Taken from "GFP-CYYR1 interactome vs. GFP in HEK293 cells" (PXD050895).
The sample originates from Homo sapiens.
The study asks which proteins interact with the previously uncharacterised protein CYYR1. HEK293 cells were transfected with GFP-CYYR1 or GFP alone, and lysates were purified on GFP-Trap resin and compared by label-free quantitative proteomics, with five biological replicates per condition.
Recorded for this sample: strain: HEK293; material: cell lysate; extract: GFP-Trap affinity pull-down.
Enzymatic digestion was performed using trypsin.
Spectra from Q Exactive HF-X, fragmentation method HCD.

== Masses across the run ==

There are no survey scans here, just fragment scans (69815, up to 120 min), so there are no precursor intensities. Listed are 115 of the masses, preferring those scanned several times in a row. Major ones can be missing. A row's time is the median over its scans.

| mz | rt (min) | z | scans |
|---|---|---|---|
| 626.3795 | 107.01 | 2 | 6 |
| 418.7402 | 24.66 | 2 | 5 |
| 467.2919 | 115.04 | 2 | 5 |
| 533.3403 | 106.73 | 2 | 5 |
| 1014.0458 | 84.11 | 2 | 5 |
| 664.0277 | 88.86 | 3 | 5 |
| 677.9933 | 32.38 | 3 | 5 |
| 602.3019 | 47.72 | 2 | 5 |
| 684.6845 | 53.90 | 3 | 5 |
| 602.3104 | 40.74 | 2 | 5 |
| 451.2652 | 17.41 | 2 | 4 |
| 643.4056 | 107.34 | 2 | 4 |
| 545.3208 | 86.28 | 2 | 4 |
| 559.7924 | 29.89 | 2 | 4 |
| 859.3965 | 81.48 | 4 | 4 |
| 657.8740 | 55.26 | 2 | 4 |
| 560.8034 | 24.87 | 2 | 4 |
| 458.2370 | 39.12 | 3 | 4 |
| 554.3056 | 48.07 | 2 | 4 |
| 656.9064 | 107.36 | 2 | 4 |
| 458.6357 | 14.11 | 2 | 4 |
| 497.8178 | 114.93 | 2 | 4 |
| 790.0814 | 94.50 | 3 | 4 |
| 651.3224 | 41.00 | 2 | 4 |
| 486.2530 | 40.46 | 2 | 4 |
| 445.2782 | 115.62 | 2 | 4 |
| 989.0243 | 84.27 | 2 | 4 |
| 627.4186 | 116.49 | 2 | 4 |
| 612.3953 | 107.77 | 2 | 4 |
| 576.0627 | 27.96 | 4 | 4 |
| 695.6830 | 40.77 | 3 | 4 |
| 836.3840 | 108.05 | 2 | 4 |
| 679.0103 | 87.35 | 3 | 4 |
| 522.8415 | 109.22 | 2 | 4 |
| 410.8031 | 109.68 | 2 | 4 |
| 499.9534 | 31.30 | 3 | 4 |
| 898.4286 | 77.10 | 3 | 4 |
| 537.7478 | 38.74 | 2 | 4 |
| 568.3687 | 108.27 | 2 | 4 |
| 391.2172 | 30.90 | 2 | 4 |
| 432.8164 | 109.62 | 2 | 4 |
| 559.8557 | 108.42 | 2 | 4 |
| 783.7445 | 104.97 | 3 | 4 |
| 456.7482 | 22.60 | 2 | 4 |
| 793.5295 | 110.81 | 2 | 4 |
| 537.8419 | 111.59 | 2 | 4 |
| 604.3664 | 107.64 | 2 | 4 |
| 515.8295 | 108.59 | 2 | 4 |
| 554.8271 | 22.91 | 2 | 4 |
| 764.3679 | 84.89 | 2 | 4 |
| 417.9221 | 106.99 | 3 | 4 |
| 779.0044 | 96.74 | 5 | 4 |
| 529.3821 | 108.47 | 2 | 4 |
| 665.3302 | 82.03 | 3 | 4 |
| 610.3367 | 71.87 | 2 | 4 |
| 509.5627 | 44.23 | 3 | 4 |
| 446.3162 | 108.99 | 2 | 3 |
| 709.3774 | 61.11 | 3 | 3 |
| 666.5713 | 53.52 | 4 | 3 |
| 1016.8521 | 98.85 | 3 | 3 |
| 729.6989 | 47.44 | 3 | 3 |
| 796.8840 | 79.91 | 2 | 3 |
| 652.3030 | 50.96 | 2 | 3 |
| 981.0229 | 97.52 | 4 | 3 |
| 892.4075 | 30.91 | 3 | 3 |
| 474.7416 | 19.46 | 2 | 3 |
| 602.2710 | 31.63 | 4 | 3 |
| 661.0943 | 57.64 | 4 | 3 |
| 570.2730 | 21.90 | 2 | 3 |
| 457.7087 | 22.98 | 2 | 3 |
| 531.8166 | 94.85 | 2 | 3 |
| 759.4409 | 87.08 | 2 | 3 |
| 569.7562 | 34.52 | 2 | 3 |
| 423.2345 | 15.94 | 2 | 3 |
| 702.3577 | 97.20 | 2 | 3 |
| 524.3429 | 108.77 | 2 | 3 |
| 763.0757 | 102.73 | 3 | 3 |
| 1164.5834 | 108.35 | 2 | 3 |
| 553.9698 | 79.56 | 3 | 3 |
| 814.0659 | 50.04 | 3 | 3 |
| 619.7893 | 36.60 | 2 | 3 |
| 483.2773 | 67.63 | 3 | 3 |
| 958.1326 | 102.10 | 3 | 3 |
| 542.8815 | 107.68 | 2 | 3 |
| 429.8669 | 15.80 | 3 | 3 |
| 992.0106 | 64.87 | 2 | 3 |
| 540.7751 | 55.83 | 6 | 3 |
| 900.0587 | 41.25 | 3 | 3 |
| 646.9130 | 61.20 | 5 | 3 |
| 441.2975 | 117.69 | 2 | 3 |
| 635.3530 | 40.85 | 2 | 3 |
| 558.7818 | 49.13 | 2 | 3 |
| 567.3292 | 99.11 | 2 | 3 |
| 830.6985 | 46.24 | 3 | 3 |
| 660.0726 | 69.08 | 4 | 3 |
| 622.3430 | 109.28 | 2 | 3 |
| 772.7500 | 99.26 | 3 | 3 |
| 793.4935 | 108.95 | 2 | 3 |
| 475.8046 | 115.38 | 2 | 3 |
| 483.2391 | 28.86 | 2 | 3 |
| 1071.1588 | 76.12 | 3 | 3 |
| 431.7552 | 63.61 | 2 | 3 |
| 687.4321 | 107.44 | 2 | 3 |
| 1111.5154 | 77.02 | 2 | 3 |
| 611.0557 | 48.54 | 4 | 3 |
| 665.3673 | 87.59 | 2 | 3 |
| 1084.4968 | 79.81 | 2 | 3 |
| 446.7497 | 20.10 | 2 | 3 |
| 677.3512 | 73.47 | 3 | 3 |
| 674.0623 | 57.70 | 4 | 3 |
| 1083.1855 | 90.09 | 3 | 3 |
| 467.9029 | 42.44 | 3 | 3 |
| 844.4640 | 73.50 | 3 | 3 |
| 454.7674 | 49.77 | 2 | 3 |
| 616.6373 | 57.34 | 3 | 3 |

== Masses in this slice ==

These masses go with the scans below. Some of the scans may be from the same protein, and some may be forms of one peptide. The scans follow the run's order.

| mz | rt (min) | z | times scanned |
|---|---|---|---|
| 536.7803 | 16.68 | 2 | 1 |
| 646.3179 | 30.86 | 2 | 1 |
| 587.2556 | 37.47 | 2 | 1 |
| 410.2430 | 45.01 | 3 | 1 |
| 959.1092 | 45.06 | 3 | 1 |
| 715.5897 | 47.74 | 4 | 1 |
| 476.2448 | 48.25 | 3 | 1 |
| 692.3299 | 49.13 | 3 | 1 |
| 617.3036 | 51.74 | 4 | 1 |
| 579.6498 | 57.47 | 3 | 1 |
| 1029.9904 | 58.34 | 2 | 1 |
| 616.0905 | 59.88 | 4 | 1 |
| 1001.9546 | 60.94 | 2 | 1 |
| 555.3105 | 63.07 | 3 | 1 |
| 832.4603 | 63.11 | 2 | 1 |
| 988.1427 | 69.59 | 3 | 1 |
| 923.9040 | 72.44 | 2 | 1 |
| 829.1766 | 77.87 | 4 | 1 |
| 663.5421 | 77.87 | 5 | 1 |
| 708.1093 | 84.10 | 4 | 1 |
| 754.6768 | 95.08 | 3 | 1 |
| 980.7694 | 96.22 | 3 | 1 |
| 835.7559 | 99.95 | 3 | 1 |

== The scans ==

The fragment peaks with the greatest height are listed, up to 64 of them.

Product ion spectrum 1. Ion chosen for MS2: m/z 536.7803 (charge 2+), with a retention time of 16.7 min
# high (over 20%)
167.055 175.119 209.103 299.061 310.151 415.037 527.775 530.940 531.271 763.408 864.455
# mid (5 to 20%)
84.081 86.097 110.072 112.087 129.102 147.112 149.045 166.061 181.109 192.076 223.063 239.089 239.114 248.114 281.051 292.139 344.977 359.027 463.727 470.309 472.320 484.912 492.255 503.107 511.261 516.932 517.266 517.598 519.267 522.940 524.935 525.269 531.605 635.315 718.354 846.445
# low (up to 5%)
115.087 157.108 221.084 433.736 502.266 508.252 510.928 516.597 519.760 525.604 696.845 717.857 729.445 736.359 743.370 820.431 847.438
Top hit: AHTPFRESK (good)
Assigned peaks: immonium K-NH3 (84.081), immonium H (110.072), immonium R-NH3 (112.087), y1-H2O (129.102), y1 (147.112), a2 (181.109), b2 (209.103), b3-H2O (292.139), b3 (310.151), b8++ (463.727), y8-H2O++ (492.255), y4-NH3 (502.266), parent-H2O++ (527.775), y6 (763.408), y7-H2O (846.445), y7 (864.455)

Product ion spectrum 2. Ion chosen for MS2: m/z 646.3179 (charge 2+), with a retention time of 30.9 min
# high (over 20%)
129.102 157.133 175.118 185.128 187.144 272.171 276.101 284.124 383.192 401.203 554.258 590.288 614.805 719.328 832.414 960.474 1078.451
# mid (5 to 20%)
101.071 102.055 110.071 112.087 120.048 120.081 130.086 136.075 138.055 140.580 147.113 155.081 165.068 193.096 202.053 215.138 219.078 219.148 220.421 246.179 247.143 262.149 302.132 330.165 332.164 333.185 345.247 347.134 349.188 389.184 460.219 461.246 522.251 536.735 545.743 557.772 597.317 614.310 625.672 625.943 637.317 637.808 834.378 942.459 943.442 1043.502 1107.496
Top hit: LAM[+15.9949]QLEEQASR (firm)
Assigned peaks: immonium Q (101.071), immonium E (102.055), immonium R-NH3 (112.087), a2 (157.133), y1 (175.118), b2 (185.128), y2 (262.149), b3 (332.164), y3 (333.185), internal M[+15.9949]QL (389.184), b4 (460.219), y4 (461.246), y9-NH3++ (545.743), y9++ (554.258), y5 (590.288), parent-H2O++ (637.317), parent-NH3++ (637.808), y6 (719.328), y7 (832.414), y8-H2O (942.459), y8-NH3 (943.442), y8 (960.474)

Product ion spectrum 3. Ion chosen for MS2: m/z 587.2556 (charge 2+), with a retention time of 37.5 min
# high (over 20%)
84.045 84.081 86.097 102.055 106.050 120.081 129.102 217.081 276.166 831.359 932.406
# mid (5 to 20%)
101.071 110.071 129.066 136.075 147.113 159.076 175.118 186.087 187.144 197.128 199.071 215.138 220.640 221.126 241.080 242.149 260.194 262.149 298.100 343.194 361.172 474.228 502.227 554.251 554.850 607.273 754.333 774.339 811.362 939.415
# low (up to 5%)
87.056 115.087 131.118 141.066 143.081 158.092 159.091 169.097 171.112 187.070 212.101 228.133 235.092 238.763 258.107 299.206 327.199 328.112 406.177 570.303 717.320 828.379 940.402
Top hit: KFSEDFGQES (firm)
Assigned peaks: immonium E-H2O (84.045), immonium K-NH3 (84.081), immonium Q (101.071), immonium E (102.055), y1 (106.050), immonium F (120.081), y2-H2O (217.081), y2 (235.092), b2 (276.166), b7++ (406.177), b4-H2O (474.228), b5 (607.273), b6 (754.333), b7 (811.362), b8 (939.415)
Probable second peptide in the scan: GALTGGYYDTR [z=2] - b2 (129.066), y1 (175.118), b3 (242.149), b4 (343.194), y4 (554.251), y5 (717.320), y6 (774.339), y7 (831.359), y8 (932.406)

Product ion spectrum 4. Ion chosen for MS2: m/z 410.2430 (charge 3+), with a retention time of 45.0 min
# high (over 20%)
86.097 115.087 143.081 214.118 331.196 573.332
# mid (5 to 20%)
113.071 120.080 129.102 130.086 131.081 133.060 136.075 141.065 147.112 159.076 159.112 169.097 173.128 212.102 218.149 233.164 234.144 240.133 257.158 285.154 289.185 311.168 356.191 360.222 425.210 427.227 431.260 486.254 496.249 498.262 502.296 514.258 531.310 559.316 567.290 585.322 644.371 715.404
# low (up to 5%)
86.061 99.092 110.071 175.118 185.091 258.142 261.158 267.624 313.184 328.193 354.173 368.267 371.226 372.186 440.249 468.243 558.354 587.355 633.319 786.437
Top hit: KEIDVISIPSK (firm)
Assigned peaks: immonium L/I (86.097), y1-H2O (129.102), y1-NH3 (130.086), y1 (147.112), y2 (234.144), b2-H2O (240.133), b2 (258.142), y3-H2O (313.184), y3 (331.196), b3 (371.226), b4-H2O (468.243), b4 (486.254), y5 (531.310), b5 (585.322)

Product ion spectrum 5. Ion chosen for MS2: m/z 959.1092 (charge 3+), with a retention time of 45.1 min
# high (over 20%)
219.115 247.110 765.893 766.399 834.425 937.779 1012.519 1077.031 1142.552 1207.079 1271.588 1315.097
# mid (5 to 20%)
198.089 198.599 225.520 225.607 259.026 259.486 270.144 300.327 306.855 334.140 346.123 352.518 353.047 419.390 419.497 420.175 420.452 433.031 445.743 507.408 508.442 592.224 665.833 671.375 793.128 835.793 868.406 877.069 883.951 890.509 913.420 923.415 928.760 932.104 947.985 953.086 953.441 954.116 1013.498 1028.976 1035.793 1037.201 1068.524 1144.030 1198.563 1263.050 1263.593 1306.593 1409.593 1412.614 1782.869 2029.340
Top hit: M[+15.9949]VSEEMEEQVHSIRGSSSANPVNSVR (good)
Assigned peaks: a2 (219.115), b2 (247.110), b3-CH4SO (270.144), b3 (334.140), internal SEE (346.123), b5 (592.224), y13++ (665.833), y6 (671.375), y15++ (765.893), y15++ iso1 (766.399), y16++ (834.425), y24+++ (877.069), y17++ (883.951), b16++ (923.415), parent-CH4SO+++ (937.779), y18++ (947.985), parent-H2O+++ (953.086), parent-NH3+++ (953.441), y19++ (1012.519), y10-NH3 (1013.498), y20-NH3++ (1068.524), y20++ (1077.031), y21++ (1142.552), y22-NH3++ (1198.563), y22++ (1207.079), y23++ (1271.588), y24-NH3++ (1306.593), y24++ (1315.097)

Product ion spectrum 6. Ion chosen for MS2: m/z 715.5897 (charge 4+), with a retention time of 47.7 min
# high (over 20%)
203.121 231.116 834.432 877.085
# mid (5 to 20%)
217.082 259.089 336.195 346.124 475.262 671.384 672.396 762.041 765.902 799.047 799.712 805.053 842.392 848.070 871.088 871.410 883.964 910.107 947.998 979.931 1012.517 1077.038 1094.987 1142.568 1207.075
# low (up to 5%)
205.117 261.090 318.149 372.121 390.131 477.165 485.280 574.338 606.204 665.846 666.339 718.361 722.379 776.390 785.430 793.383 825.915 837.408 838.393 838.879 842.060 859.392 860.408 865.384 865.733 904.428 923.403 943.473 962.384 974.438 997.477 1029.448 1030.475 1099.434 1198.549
Against scan 5, the neutral mass is about 15.98 Da lighter. The peaks in common include scan 5's y16++, y17++, y18++, y19++, y20++, y21++, y22++ and y24+++.
Top hit: MVSEEMEEQVHSIRGSSSANPVNSVR (firm)
Assigned peaks: a2 (203.121), internal SE (217.082), b2 (231.116), internal EM (261.090), b3 (318.149), y6++ (336.195), internal SEE (346.124), internal EEM-H2O (372.121), internal EEM (390.131), y4 (475.262), internal SEEM (477.165), y5 (574.338), y13++ (665.846), y6 (671.384), y20+++ (718.361), y14++ (722.379), y21+++ (762.041), y15++ (765.902), y7 (785.430), y22+++ (805.053), y16-NH3++ (825.915), y16++ (834.432), y23+++ (848.070), y24+++ (877.085), y17++ (883.964), y25+++ (910.107), y18++ (947.998), y19++ (1012.517), b19-NH3++ (1029.448), y20++ (1077.038), b20++ (1094.987), y21++ (1142.568), y22++ (1207.075)

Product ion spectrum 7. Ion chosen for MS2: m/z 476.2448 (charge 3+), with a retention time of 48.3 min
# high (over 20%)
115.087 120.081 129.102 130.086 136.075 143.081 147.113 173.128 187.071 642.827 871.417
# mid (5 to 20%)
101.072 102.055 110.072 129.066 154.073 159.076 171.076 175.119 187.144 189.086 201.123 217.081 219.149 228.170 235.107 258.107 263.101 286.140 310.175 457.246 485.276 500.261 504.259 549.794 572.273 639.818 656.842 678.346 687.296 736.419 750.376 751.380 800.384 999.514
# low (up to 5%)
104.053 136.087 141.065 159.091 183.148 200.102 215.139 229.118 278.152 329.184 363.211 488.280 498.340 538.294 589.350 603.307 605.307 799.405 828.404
Top hit: AAGEVKALDDFYK (firm)
Assigned peaks: internal AG-CO (101.072), immonium E (102.055), a2 (115.087), immonium F (120.081), internal AG (129.066), y1-H2O (129.102), y1-NH3 (130.086), immonium Y (136.075), b2 (143.081), y1 (147.113), internal GE-CO (159.076), internal GE (187.071), b3 (200.102), internal EV-CO (201.123), internal VK (228.170), internal EV (229.118), internal DF-CO (235.107), internal AGE (258.107), internal DF (263.101), internal GEV (286.140), y2 (310.175), y3 (457.246), y8++ (500.261), b6-H2O (538.294), y9++ (549.794), y4 (572.273), y10-H2O++ (605.307), y11++ (642.827), y12++ (678.346), y5 (687.296), y6 (800.384), y7 (871.417), y8 (999.514)

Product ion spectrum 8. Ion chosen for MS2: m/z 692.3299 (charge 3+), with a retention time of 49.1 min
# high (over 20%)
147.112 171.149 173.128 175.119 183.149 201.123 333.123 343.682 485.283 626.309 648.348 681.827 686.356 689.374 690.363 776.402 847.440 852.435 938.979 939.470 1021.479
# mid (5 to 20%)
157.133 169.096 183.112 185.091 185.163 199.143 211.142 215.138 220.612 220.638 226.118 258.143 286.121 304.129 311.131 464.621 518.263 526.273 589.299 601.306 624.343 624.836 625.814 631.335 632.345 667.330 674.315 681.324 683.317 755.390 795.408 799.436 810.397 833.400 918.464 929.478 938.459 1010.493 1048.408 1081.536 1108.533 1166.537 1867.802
Top hit: ITAQENDM[+15.9949]EVELPAAANSR (good)
Assigned peaks: y1 (175.119), b2 (215.138), y7++ (343.682), y5 (518.263), y6 (589.299), y7 (686.356), y8 (799.436), b9 (1048.408)

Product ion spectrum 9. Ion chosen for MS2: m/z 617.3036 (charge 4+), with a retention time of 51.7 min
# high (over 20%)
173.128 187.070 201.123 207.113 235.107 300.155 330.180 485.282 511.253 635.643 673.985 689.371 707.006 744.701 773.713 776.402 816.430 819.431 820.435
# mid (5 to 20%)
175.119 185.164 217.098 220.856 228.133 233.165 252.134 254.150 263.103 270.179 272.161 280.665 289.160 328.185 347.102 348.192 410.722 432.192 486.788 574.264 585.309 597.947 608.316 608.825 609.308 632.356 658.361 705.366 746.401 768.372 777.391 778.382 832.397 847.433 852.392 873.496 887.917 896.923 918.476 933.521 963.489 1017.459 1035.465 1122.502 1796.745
Top hit: FSLVDLAGNERGADTSSADRQTR (firm)
Assigned peaks: internal SL-CO (173.128), y1 (175.119), internal AD (187.070), internal SL (201.123), a2 (207.113), b2-H2O (217.098), b2 (235.107), y4++ (280.665), internal DLA (300.155), internal LVD (328.185), b3-H2O (330.180), b3 (348.192), y9++ (511.253), y16+++ (574.264), y17+++ (597.947), y18+++ (635.643), y19+++ (673.985), y20+++ (707.006), y21+++ (744.701), b7 (746.401), y22+++ (773.713), y15++ (832.397), b17-NH3++ (852.392), b18-NH3++ (887.917)

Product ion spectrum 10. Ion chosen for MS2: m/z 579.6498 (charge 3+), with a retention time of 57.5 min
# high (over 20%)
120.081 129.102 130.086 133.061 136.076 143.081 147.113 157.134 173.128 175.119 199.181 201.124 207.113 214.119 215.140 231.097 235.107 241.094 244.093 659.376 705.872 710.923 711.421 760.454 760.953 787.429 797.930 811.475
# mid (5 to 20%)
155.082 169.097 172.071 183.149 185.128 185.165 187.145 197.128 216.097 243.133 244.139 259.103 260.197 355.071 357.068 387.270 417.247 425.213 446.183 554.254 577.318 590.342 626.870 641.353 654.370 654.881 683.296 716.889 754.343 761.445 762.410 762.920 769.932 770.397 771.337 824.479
Top hit: DQQLVYSAGVYRLPK (tentative)
Assigned peaks: y1-H2O (129.102), y1-NH3 (130.086), immonium Y (136.076), y1 (147.113), a2 (216.097), b2 (244.093), y10++ (577.318), y5-NH3 (659.376)

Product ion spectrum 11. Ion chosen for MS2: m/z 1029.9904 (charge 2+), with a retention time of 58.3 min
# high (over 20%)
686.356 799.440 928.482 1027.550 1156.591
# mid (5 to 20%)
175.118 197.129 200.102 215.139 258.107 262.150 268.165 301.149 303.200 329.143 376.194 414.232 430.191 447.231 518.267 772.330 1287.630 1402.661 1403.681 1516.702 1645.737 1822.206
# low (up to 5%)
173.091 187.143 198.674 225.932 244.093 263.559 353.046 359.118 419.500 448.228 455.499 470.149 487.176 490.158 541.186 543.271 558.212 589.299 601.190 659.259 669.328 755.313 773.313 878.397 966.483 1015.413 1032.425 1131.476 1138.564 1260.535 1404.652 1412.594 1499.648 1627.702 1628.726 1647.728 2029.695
Against scan 8, the neutral mass is about 16.00 Da lighter. Shared peaks include scan 8's b2, y1, y5, y6, y7 and y8. Moved by the same mass: scan 8's b9 to 1032.425.
Top hit: ITAQENDMEVELPAAANSR (firm)
Assigned peaks: internal TA (173.091), y1 (175.118), a2 (187.143), b2-H2O (197.129), internal AQ (200.102), b2 (215.139), internal EN (244.093), internal QE (258.107), y2 (262.150), b3-H2O (268.165), internal TAQ (301.149), internal AQE (329.143), internal END (359.118), y3 (376.194), b4 (414.232), internal TAQE (430.191), y4 (447.231), internal QEND (487.176), internal ENDM (490.158), y5 (518.267), b5 (543.271), y6 (589.299), y7-NH3 (669.328), y7 (686.356), b7-NH3 (755.313), y8 (799.440), y16-H2O++ (878.397), y9 (928.482), y10 (1027.550), b9 (1032.425), y11 (1156.591), b11 (1260.535), y12 (1287.630), y13 (1402.661), y14 (1516.702), y15-NH3 (1628.726), y15 (1645.737)

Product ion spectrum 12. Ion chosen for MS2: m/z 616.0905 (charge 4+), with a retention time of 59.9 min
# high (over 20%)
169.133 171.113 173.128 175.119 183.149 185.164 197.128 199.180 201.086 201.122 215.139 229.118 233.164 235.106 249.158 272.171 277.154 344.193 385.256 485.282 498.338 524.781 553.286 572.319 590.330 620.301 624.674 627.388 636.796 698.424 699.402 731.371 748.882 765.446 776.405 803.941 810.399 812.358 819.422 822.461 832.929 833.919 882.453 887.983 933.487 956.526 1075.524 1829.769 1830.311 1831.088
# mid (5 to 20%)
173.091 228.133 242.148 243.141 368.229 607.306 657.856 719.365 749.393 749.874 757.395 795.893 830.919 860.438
Top hit: KQFSVPPAPTRPSCPAVAEIPLR (good)
Assigned peaks: y1 (175.119), internal AVA (242.148), b6++ (344.193), y3-NH3 (368.229), y3 (385.256), y4 (498.338), b5-H2O (572.319), b5 (590.330), y18+++ (624.674), y5 (627.388), y6 (698.424), b14++ (748.882), y15++ (803.941), b16++ (832.929), b17++ (882.453), y17++ (887.983)

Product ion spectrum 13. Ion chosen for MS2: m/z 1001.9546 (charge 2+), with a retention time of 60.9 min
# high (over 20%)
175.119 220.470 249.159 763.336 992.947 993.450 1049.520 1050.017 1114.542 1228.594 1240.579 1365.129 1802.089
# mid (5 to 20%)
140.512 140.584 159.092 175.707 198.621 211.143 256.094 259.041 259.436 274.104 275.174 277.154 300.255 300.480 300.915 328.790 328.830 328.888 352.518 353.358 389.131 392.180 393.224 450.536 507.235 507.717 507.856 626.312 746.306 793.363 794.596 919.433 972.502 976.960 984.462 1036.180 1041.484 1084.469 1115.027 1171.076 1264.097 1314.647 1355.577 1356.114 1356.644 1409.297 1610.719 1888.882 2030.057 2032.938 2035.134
Top hit: RAQEYDSSFPNWEFAR (good)
Assigned peaks: immonium W (159.092), y1 (175.119), y3 (393.224), b6-NH3 (746.306), b6 (763.336), y7 (919.433), parent-H2O++ (992.947), parent-NH3++ (993.450), b9 (1084.469), y10 (1240.579)

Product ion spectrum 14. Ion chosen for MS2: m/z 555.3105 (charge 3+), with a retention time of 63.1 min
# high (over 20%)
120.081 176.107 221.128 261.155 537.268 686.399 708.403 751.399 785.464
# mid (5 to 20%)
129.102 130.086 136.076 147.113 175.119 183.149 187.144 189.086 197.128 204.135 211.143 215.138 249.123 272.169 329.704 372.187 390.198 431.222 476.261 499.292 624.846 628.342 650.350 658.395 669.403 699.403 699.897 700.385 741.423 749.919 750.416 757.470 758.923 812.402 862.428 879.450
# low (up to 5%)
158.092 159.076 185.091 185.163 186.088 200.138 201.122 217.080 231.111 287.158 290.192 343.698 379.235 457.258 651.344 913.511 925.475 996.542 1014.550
Top hit: FTARPLVQTIFEGGK (firm)
Assigned peaks: immonium F (120.081), y1-H2O (129.102), y1-NH3 (130.086), y1 (147.113), internal PL-CO (183.149), internal TI-CO (187.144), internal TI-H2O (197.128), y2 (204.135), internal PL (211.143), internal TI (215.138), a2 (221.128), b2-H2O (231.111), b2 (249.123), y3 (261.155), b5++ (287.158), b6++ (343.698), y4-H2O (372.187), y4 (390.198), y8-H2O++ (431.222), b4 (476.261), y5 (537.268), y6 (650.350), b6 (686.399), y13-H2O++ (699.403), y13-NH3++ (699.897), y13++ (708.403), y14-H2O++ (749.919), y14-H2O++ iso1 (750.416), y7 (751.399), a7 (757.470), y14++ (758.923), b7 (785.464), y8-NH3 (862.428), y8 (879.450)

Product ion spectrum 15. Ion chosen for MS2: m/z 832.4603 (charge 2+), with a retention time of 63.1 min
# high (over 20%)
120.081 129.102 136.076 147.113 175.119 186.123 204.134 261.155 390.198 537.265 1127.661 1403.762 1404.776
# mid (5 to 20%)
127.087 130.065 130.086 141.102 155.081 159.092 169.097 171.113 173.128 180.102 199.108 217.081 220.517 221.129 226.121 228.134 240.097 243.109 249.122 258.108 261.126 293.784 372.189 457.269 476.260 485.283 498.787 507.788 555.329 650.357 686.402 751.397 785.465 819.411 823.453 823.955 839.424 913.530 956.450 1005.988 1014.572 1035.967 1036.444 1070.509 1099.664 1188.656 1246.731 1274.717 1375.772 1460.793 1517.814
Same neutral mass as scan 14, in a different charge state and at about the same time. Recurring here: scan 14's b7, y1, y2, y3, y4, y5, y6 and y7.
Top hit: FTARPLVQTIFEGGK (firm)
Assigned peaks: immonium F (120.081), y1-H2O (129.102), y1-NH3 (130.086), y1 (147.113), y2-H2O (186.123), y2 (204.134), a2 (221.129), internal VQ (228.134), b2 (249.122), y3 (261.155), y4-H2O (372.189), y4 (390.198), b8++ (457.269), b4 (476.260), b9-H2O++ (498.787), b9++ (507.788), y5 (537.265), b10-H2O++ (555.329), y6 (650.357), b6 (686.402), y7 (751.397), b7 (785.465), parent-H2O++ (823.453), parent-NH3++ (823.955), b8 (913.530), b9 (1014.572), a10 (1099.664), b10 (1127.661), y11 (1188.656), a11 (1246.731), b11 (1274.717), a12 (1375.772), b12 (1403.762), b12 iso1 (1404.776), b13 (1460.793), b14 (1517.814)

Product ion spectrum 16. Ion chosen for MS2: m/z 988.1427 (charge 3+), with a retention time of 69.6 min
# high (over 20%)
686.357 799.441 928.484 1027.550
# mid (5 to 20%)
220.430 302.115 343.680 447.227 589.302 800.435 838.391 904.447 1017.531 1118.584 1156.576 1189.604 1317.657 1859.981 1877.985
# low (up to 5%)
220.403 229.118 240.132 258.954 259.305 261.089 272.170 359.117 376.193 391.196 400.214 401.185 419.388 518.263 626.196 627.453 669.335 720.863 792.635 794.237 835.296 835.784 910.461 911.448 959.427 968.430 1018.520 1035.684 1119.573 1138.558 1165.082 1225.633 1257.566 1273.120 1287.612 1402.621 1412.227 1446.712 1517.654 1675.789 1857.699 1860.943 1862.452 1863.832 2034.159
Compared with scan 11, the neutral mass is about 903.44 Da heavier. Shared peaks include that scan's y5, y6, y7, y8, y9, y10, y11 and y12. Moved by the same mass: scan 11's b2 to 1118.584 (b10 here), b4 to 1317.657 (b12 here), b5 to 1446.712 (b13 here).
Top hit: MSTVSELRITAQENDMEVELPAAANSR (firm)
Assigned peaks: internal EV (229.118), internal PAA (240.132), internal ME (261.089), b3-H2O (302.115), y7++ (343.680), internal END (359.117), y3 (376.193), y8++ (400.214), b4-H2O (401.185), y4 (447.227), y5 (518.263), y6 (589.302), y7-NH3 (669.335), y7 (686.357), y8 (799.441), b15++ (838.391), b8 (904.447), y9-H2O (910.461), y9-NH3 (911.448), y9 (928.484), b17-H2O++ (959.427), b17++ (968.430), b9 (1017.531), y10 (1027.550), b10 (1118.584), y11-H2O (1138.558), y11 (1156.576), b11 (1189.604), y12 (1287.612), b12 (1317.657), b13 (1446.712), b15 (1675.789)

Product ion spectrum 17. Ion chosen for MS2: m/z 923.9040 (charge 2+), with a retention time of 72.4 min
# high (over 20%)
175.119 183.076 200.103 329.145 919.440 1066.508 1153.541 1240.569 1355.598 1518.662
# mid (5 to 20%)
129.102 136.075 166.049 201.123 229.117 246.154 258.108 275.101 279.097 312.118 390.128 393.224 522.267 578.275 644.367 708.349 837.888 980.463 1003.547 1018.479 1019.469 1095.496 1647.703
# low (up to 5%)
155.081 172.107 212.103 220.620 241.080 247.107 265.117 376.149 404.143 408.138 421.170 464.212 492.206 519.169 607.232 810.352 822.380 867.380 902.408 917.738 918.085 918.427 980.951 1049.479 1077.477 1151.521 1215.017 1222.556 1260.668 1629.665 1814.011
Against scan 13, this peptide measures about 156.10 Da lighter. Recurring here: that scan's y1, y3, y7 and y10. Moved by the same mass: scan 13's b6 to 607.232 (b5 here).
Top hit: AQEYDSSFPNWEFAR (firm)
Assigned peaks: immonium Y (136.075), a2 (172.107), y1 (175.119), b2-NH3 (183.076), b2 (200.103), internal PN (212.103), y2 (246.154), internal QE (258.108), internal YD (279.097), b3-NH3 (312.118), b3 (329.145), internal EYD-H2O (390.128), y3 (393.224), internal EYD (408.138), internal QEY (421.170), a4 (464.212), b4 (492.206), y4 (522.267), b5 (607.232), y5 (708.349), y6 (822.380), y7-NH3 (902.408), y7 (919.440), y8-NH3 (1049.479), y8 (1066.508), y9 (1153.541), y10-H2O (1222.556), y10 (1240.569), y11 (1355.598), y12 (1518.662), y13 (1647.703)

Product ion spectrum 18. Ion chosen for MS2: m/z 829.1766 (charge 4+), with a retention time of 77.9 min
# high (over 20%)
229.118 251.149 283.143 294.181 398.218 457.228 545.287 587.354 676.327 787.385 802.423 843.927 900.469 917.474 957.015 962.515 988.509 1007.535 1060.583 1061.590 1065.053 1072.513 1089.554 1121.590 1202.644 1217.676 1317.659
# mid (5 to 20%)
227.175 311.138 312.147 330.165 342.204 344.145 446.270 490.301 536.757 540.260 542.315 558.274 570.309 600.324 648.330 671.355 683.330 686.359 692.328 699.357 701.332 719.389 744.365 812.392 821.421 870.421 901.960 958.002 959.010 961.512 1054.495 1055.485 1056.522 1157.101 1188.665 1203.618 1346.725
Top hit: QVEKANEAMAIDTLLISDELFRHQDVATR (good)
Assigned peaks: internal IDT (330.165), y4 (446.270), b10++ (536.757), y6-H2O (671.355), y11++ (686.359), b13-H2O++ (692.328), b13++ (701.332), y13++ (787.385), y14++ (843.927), b8 (870.421), y15++ (900.469), y16++ (957.015), y17++ (1007.535), b10-H2O (1054.495), b10-NH3 (1055.485), y18-NH3++ (1056.522), y18++ (1065.053), b10 (1072.513), y19++ (1121.590), y20++ (1157.101)
Probable second peptide in the scan: LDLDLTADSQPPVFK [z=2] - b2 (229.118), y2 (294.181), b4 (457.228), y4 (490.301), b5 (570.309), y5 (587.354), y8 (917.474), y9 (988.509), y10 (1089.554), y11 (1202.644), y12 (1317.659)

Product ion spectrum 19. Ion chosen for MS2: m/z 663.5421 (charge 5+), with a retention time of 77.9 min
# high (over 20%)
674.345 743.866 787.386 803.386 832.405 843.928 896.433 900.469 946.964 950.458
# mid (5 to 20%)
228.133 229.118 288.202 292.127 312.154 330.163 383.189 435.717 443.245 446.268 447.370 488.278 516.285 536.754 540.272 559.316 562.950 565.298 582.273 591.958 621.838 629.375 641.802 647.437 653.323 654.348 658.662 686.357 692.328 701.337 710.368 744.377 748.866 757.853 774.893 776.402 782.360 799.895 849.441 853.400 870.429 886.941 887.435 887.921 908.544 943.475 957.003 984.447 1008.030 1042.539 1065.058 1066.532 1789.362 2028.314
The same neutral mass as scan 18, in a different charge state and at about the same time. Recurring here: scan 18's b13++, y4, y11++, y13++, y14++, y15++, y16++ and y18++.
Top hit: QVEKANEAMAIDTLLISDELFRHQDVATR (good)
Assigned peaks: b2 (228.133), internal VE (229.118), internal IDT-H2O (312.154), internal IDT (330.163), b8++ (435.717), internal IDTL (443.245), y4 (446.268), b10++ (536.754), y14+++ (562.950), y9++ (565.298), y10++ (621.838), b12-H2O++ (641.802), b6-NH3 (653.323), y11++ (686.357), b13-H2O++ (692.328), b13++ (701.337), y18+++ (710.368), y12++ (743.866), b14-H2O++ (748.866), b7-NH3 (782.360), y13++ (787.386), y14++ (843.928), b8-NH3 (853.400), b8 (870.429), y15++ (900.469), y16++ (957.003), b9-NH3 (984.447), y18++ (1065.058)

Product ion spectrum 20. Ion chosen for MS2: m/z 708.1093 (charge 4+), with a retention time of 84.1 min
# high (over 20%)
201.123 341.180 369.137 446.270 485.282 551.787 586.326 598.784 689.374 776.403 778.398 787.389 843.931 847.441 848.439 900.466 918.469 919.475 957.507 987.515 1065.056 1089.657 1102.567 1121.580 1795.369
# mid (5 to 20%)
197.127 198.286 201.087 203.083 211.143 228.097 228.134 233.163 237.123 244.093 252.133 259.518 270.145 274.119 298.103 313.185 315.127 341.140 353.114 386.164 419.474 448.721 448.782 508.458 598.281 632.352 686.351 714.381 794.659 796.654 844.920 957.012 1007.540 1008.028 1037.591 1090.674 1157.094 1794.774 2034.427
Relative to scan 19, this peptide measures about 484.27 Da lighter. Shared peaks include that scan's y4, y11++, y13++, y14++, y15++, y16++ and y18++. Shifted by that mass: that scan's b8 to 386.164 (b4 here).
Top hit: ANEAMAIDTLLISDELFRHQDVATR (firm)
Assigned peaks: internal AMA (274.119), b3-NH3 (298.103), b3 (315.127), b4-NH3 (369.137), b4 (386.164), y4 (446.270), y11++ (686.351), y13-H2O++ (778.398), y13++ (787.389), y14++ (843.931), y15++ (900.466), y16++ (957.012), y16++ iso1 (957.507), y17++ (1007.540), y18++ (1065.056), y19++ (1121.580), y20++ (1157.094)

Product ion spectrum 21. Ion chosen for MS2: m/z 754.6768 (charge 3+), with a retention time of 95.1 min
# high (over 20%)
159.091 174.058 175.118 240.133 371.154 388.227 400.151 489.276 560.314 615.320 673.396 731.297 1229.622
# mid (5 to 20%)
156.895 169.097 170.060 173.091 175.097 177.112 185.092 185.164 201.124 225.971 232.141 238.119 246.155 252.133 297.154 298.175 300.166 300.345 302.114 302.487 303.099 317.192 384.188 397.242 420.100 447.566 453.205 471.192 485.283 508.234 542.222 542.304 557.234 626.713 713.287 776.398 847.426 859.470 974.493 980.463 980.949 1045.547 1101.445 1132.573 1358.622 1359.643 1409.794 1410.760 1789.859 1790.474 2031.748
Top hit: [+42.0106]-MEPAAGSSMEPSADWLATAAAR (firm)
Assigned peaks: immonium W (159.091), internal PA (169.097), internal AT (173.091), b1 (174.058), y1 (175.118), internal PS (185.092), internal PAA (240.133), y2 (246.155), internal PAAG (297.154), y3-NH3 (300.166), internal DW (302.114), b2 (303.099), y3 (317.192), internal PSAD (371.154), internal PAAGS (384.188), y4 (388.227), b3 (400.151), b4 (471.192), y5 (489.276), b5 (542.222), y6-H2O (542.304), internal PSADW (557.234), y6 (560.314), y12++ (615.320), y7 (673.396), y8 (859.470), y9 (974.493), y20++ (980.463), y10 (1045.547), y11 (1132.573), y12 (1229.622)

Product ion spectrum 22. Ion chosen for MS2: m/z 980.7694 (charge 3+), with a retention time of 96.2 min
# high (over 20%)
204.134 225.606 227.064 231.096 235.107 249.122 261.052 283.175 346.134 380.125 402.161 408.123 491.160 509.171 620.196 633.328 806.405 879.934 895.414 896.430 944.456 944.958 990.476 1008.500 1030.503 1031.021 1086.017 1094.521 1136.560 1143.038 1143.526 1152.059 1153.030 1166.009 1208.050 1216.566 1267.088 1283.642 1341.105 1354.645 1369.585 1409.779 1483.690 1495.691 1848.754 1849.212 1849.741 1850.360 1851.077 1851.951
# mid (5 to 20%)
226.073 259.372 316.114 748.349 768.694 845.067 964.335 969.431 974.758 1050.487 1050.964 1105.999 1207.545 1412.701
Top hit: [+42.0106]-CDFTEDQTAEFKEAFQLFDRTGDGK (firm)
Assigned peaks: y2 (204.134), internal TE (231.096), internal FT (249.122), b2 (261.052), a3 (380.125), b3 (408.123), b4-H2O (491.160), b4 (509.171), b5-H2O (620.196), y6 (633.328), y7 (748.349), y14++ (806.405), y22+++ (845.067), y15++ (879.934), y8 (895.414), y16++ (944.456), y16++ iso1 (944.958), b8-H2O (964.335), parent-H2O+++ (974.758), y9-H2O (990.476), y9 (1008.500), y18++ (1030.503), y19-NH3++ (1086.017), y19++ (1094.521), y10 (1136.560), y20-H2O++ (1143.038), y20-NH3++ (1143.526), y20++ (1152.059), y21-H2O++ (1207.545), y21-NH3++ (1208.050), y21++ (1216.566), y22++ (1267.088), y11 (1283.642), y12 (1354.645), y13 (1483.690)

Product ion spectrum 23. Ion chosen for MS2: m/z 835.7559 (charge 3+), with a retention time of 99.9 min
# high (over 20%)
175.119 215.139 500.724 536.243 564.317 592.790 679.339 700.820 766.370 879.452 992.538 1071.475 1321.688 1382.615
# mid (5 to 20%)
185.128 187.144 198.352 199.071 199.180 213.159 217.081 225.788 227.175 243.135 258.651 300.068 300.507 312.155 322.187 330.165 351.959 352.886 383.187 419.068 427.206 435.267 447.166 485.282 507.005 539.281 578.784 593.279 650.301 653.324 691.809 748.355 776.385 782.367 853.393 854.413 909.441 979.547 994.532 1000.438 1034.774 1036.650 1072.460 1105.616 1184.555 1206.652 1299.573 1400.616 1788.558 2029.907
Top hit: [-17.0265]-QVEKANEAM[+15.9949]AIDTLLISDELFR (firm)
Assigned peaks: y1 (175.119), internal AI (185.128), internal TL-CO (187.144), internal DT-H2O (199.071), internal LL-CO (199.180), internal TL (215.139), internal DT (217.081), internal LL (227.175), internal EL (243.135), a3 (312.155), y2 (322.187), internal IDT (330.165), b8++ (427.206), y3 (435.267), b9++ (500.724), b10++ (536.243), b5 (539.281), y4 (564.317), b11++ (592.790), b12++ (650.301), b6 (653.324), y5 (679.339), b13-H2O++ (691.809), b13++ (700.820), y6-H2O (748.355), y6 (766.370), b7 (782.367), b8 (853.393), y7 (879.452), y8 (992.538), b9 (1000.438), b10 (1071.475), y9 (1105.616), b11 (1184.555), y10 (1206.652), b12 (1299.573), y11 (1321.688), b13-H2O (1382.615), b13 (1400.616)

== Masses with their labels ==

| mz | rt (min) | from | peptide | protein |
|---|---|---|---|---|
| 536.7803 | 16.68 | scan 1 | AHTPFRESK | KIF2C |
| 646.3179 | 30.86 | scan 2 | LAM[+15.9949]QLEEQASR | KIF2C |
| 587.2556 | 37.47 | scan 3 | KFSEDFGQES | VPS4A |
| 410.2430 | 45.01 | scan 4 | KEIDVISIPSK | KIF2C |
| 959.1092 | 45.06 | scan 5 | M[+15.9949]VSEEMEEQVHSIRGSSSANPVNSVR | KIF2C |
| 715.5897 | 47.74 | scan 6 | MVSEEMEEQVHSIRGSSSANPVNSVR | KIF2C |
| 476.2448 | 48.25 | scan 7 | AAGEVKALDDFYK | PELO |
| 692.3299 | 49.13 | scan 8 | ITAQENDM[+15.9949]EVELPAAANSR | KIF2C |
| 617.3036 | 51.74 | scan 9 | FSLVDLAGNERGADTSSADRQTR | KIF2C |
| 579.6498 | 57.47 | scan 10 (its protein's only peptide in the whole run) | DQQLVYSAGVYRLPK (uncertain) | ANAPC2, if the peptide is right (rests on one peptide) |
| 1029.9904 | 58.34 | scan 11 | ITAQENDMEVELPAAANSR | KIF2C |
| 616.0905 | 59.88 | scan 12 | KQFSVPPAPTRPSCPAVAEIPLR | KIF2C |
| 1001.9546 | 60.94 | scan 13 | RAQEYDSSFPNWEFAR | KIF2C |
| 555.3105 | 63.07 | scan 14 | FTARPLVQTIFEGGK | KIF2C |
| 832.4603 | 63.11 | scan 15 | FTARPLVQTIFEGGK | KIF2C |
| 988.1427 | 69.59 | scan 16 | MSTVSELRITAQENDMEVELPAAANSR | KIF2C |
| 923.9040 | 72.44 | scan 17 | AQEYDSSFPNWEFAR | KIF2C |
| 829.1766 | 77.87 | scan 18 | QVEKANEAMAIDTLLISDELFRHQDVATR | PELO |
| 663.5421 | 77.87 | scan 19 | QVEKANEAMAIDTLLISDELFRHQDVATR | PELO |
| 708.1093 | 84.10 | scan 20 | ANEAMAIDTLLISDELFRHQDVATR | PELO |
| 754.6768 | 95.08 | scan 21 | [+42.0106]-MEPAAGSSMEPSADWLATAAAR | CDKN2A |
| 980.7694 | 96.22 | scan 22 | [+42.0106]-CDFTEDQTAEFKEAFQLFDRTGDGK | MYL6 |
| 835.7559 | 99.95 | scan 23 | [-17.0265]-QVEKANEAM[+15.9949]AIDTLLISDELFR | PELO |

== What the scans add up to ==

- Scans 1, 2, 4, 5, 6, 8, 9, 11, 12, 13, 14, 15, 16 and 17: 11 peptides of Kinesin-like protein KIF2C (KIF2C, Q99661). These scans cover residues 114-189, 219-234, 276-286, 327-341, 488-510, 535-543 and 706-716 of its 725 residues.
- Scans 7, 18, 19, 20 and 23: 4 peptides of Protein pelota homolog (PELO, Q9BRX2). These scans cover residues 271-283 and 298-326 of its 385 residues.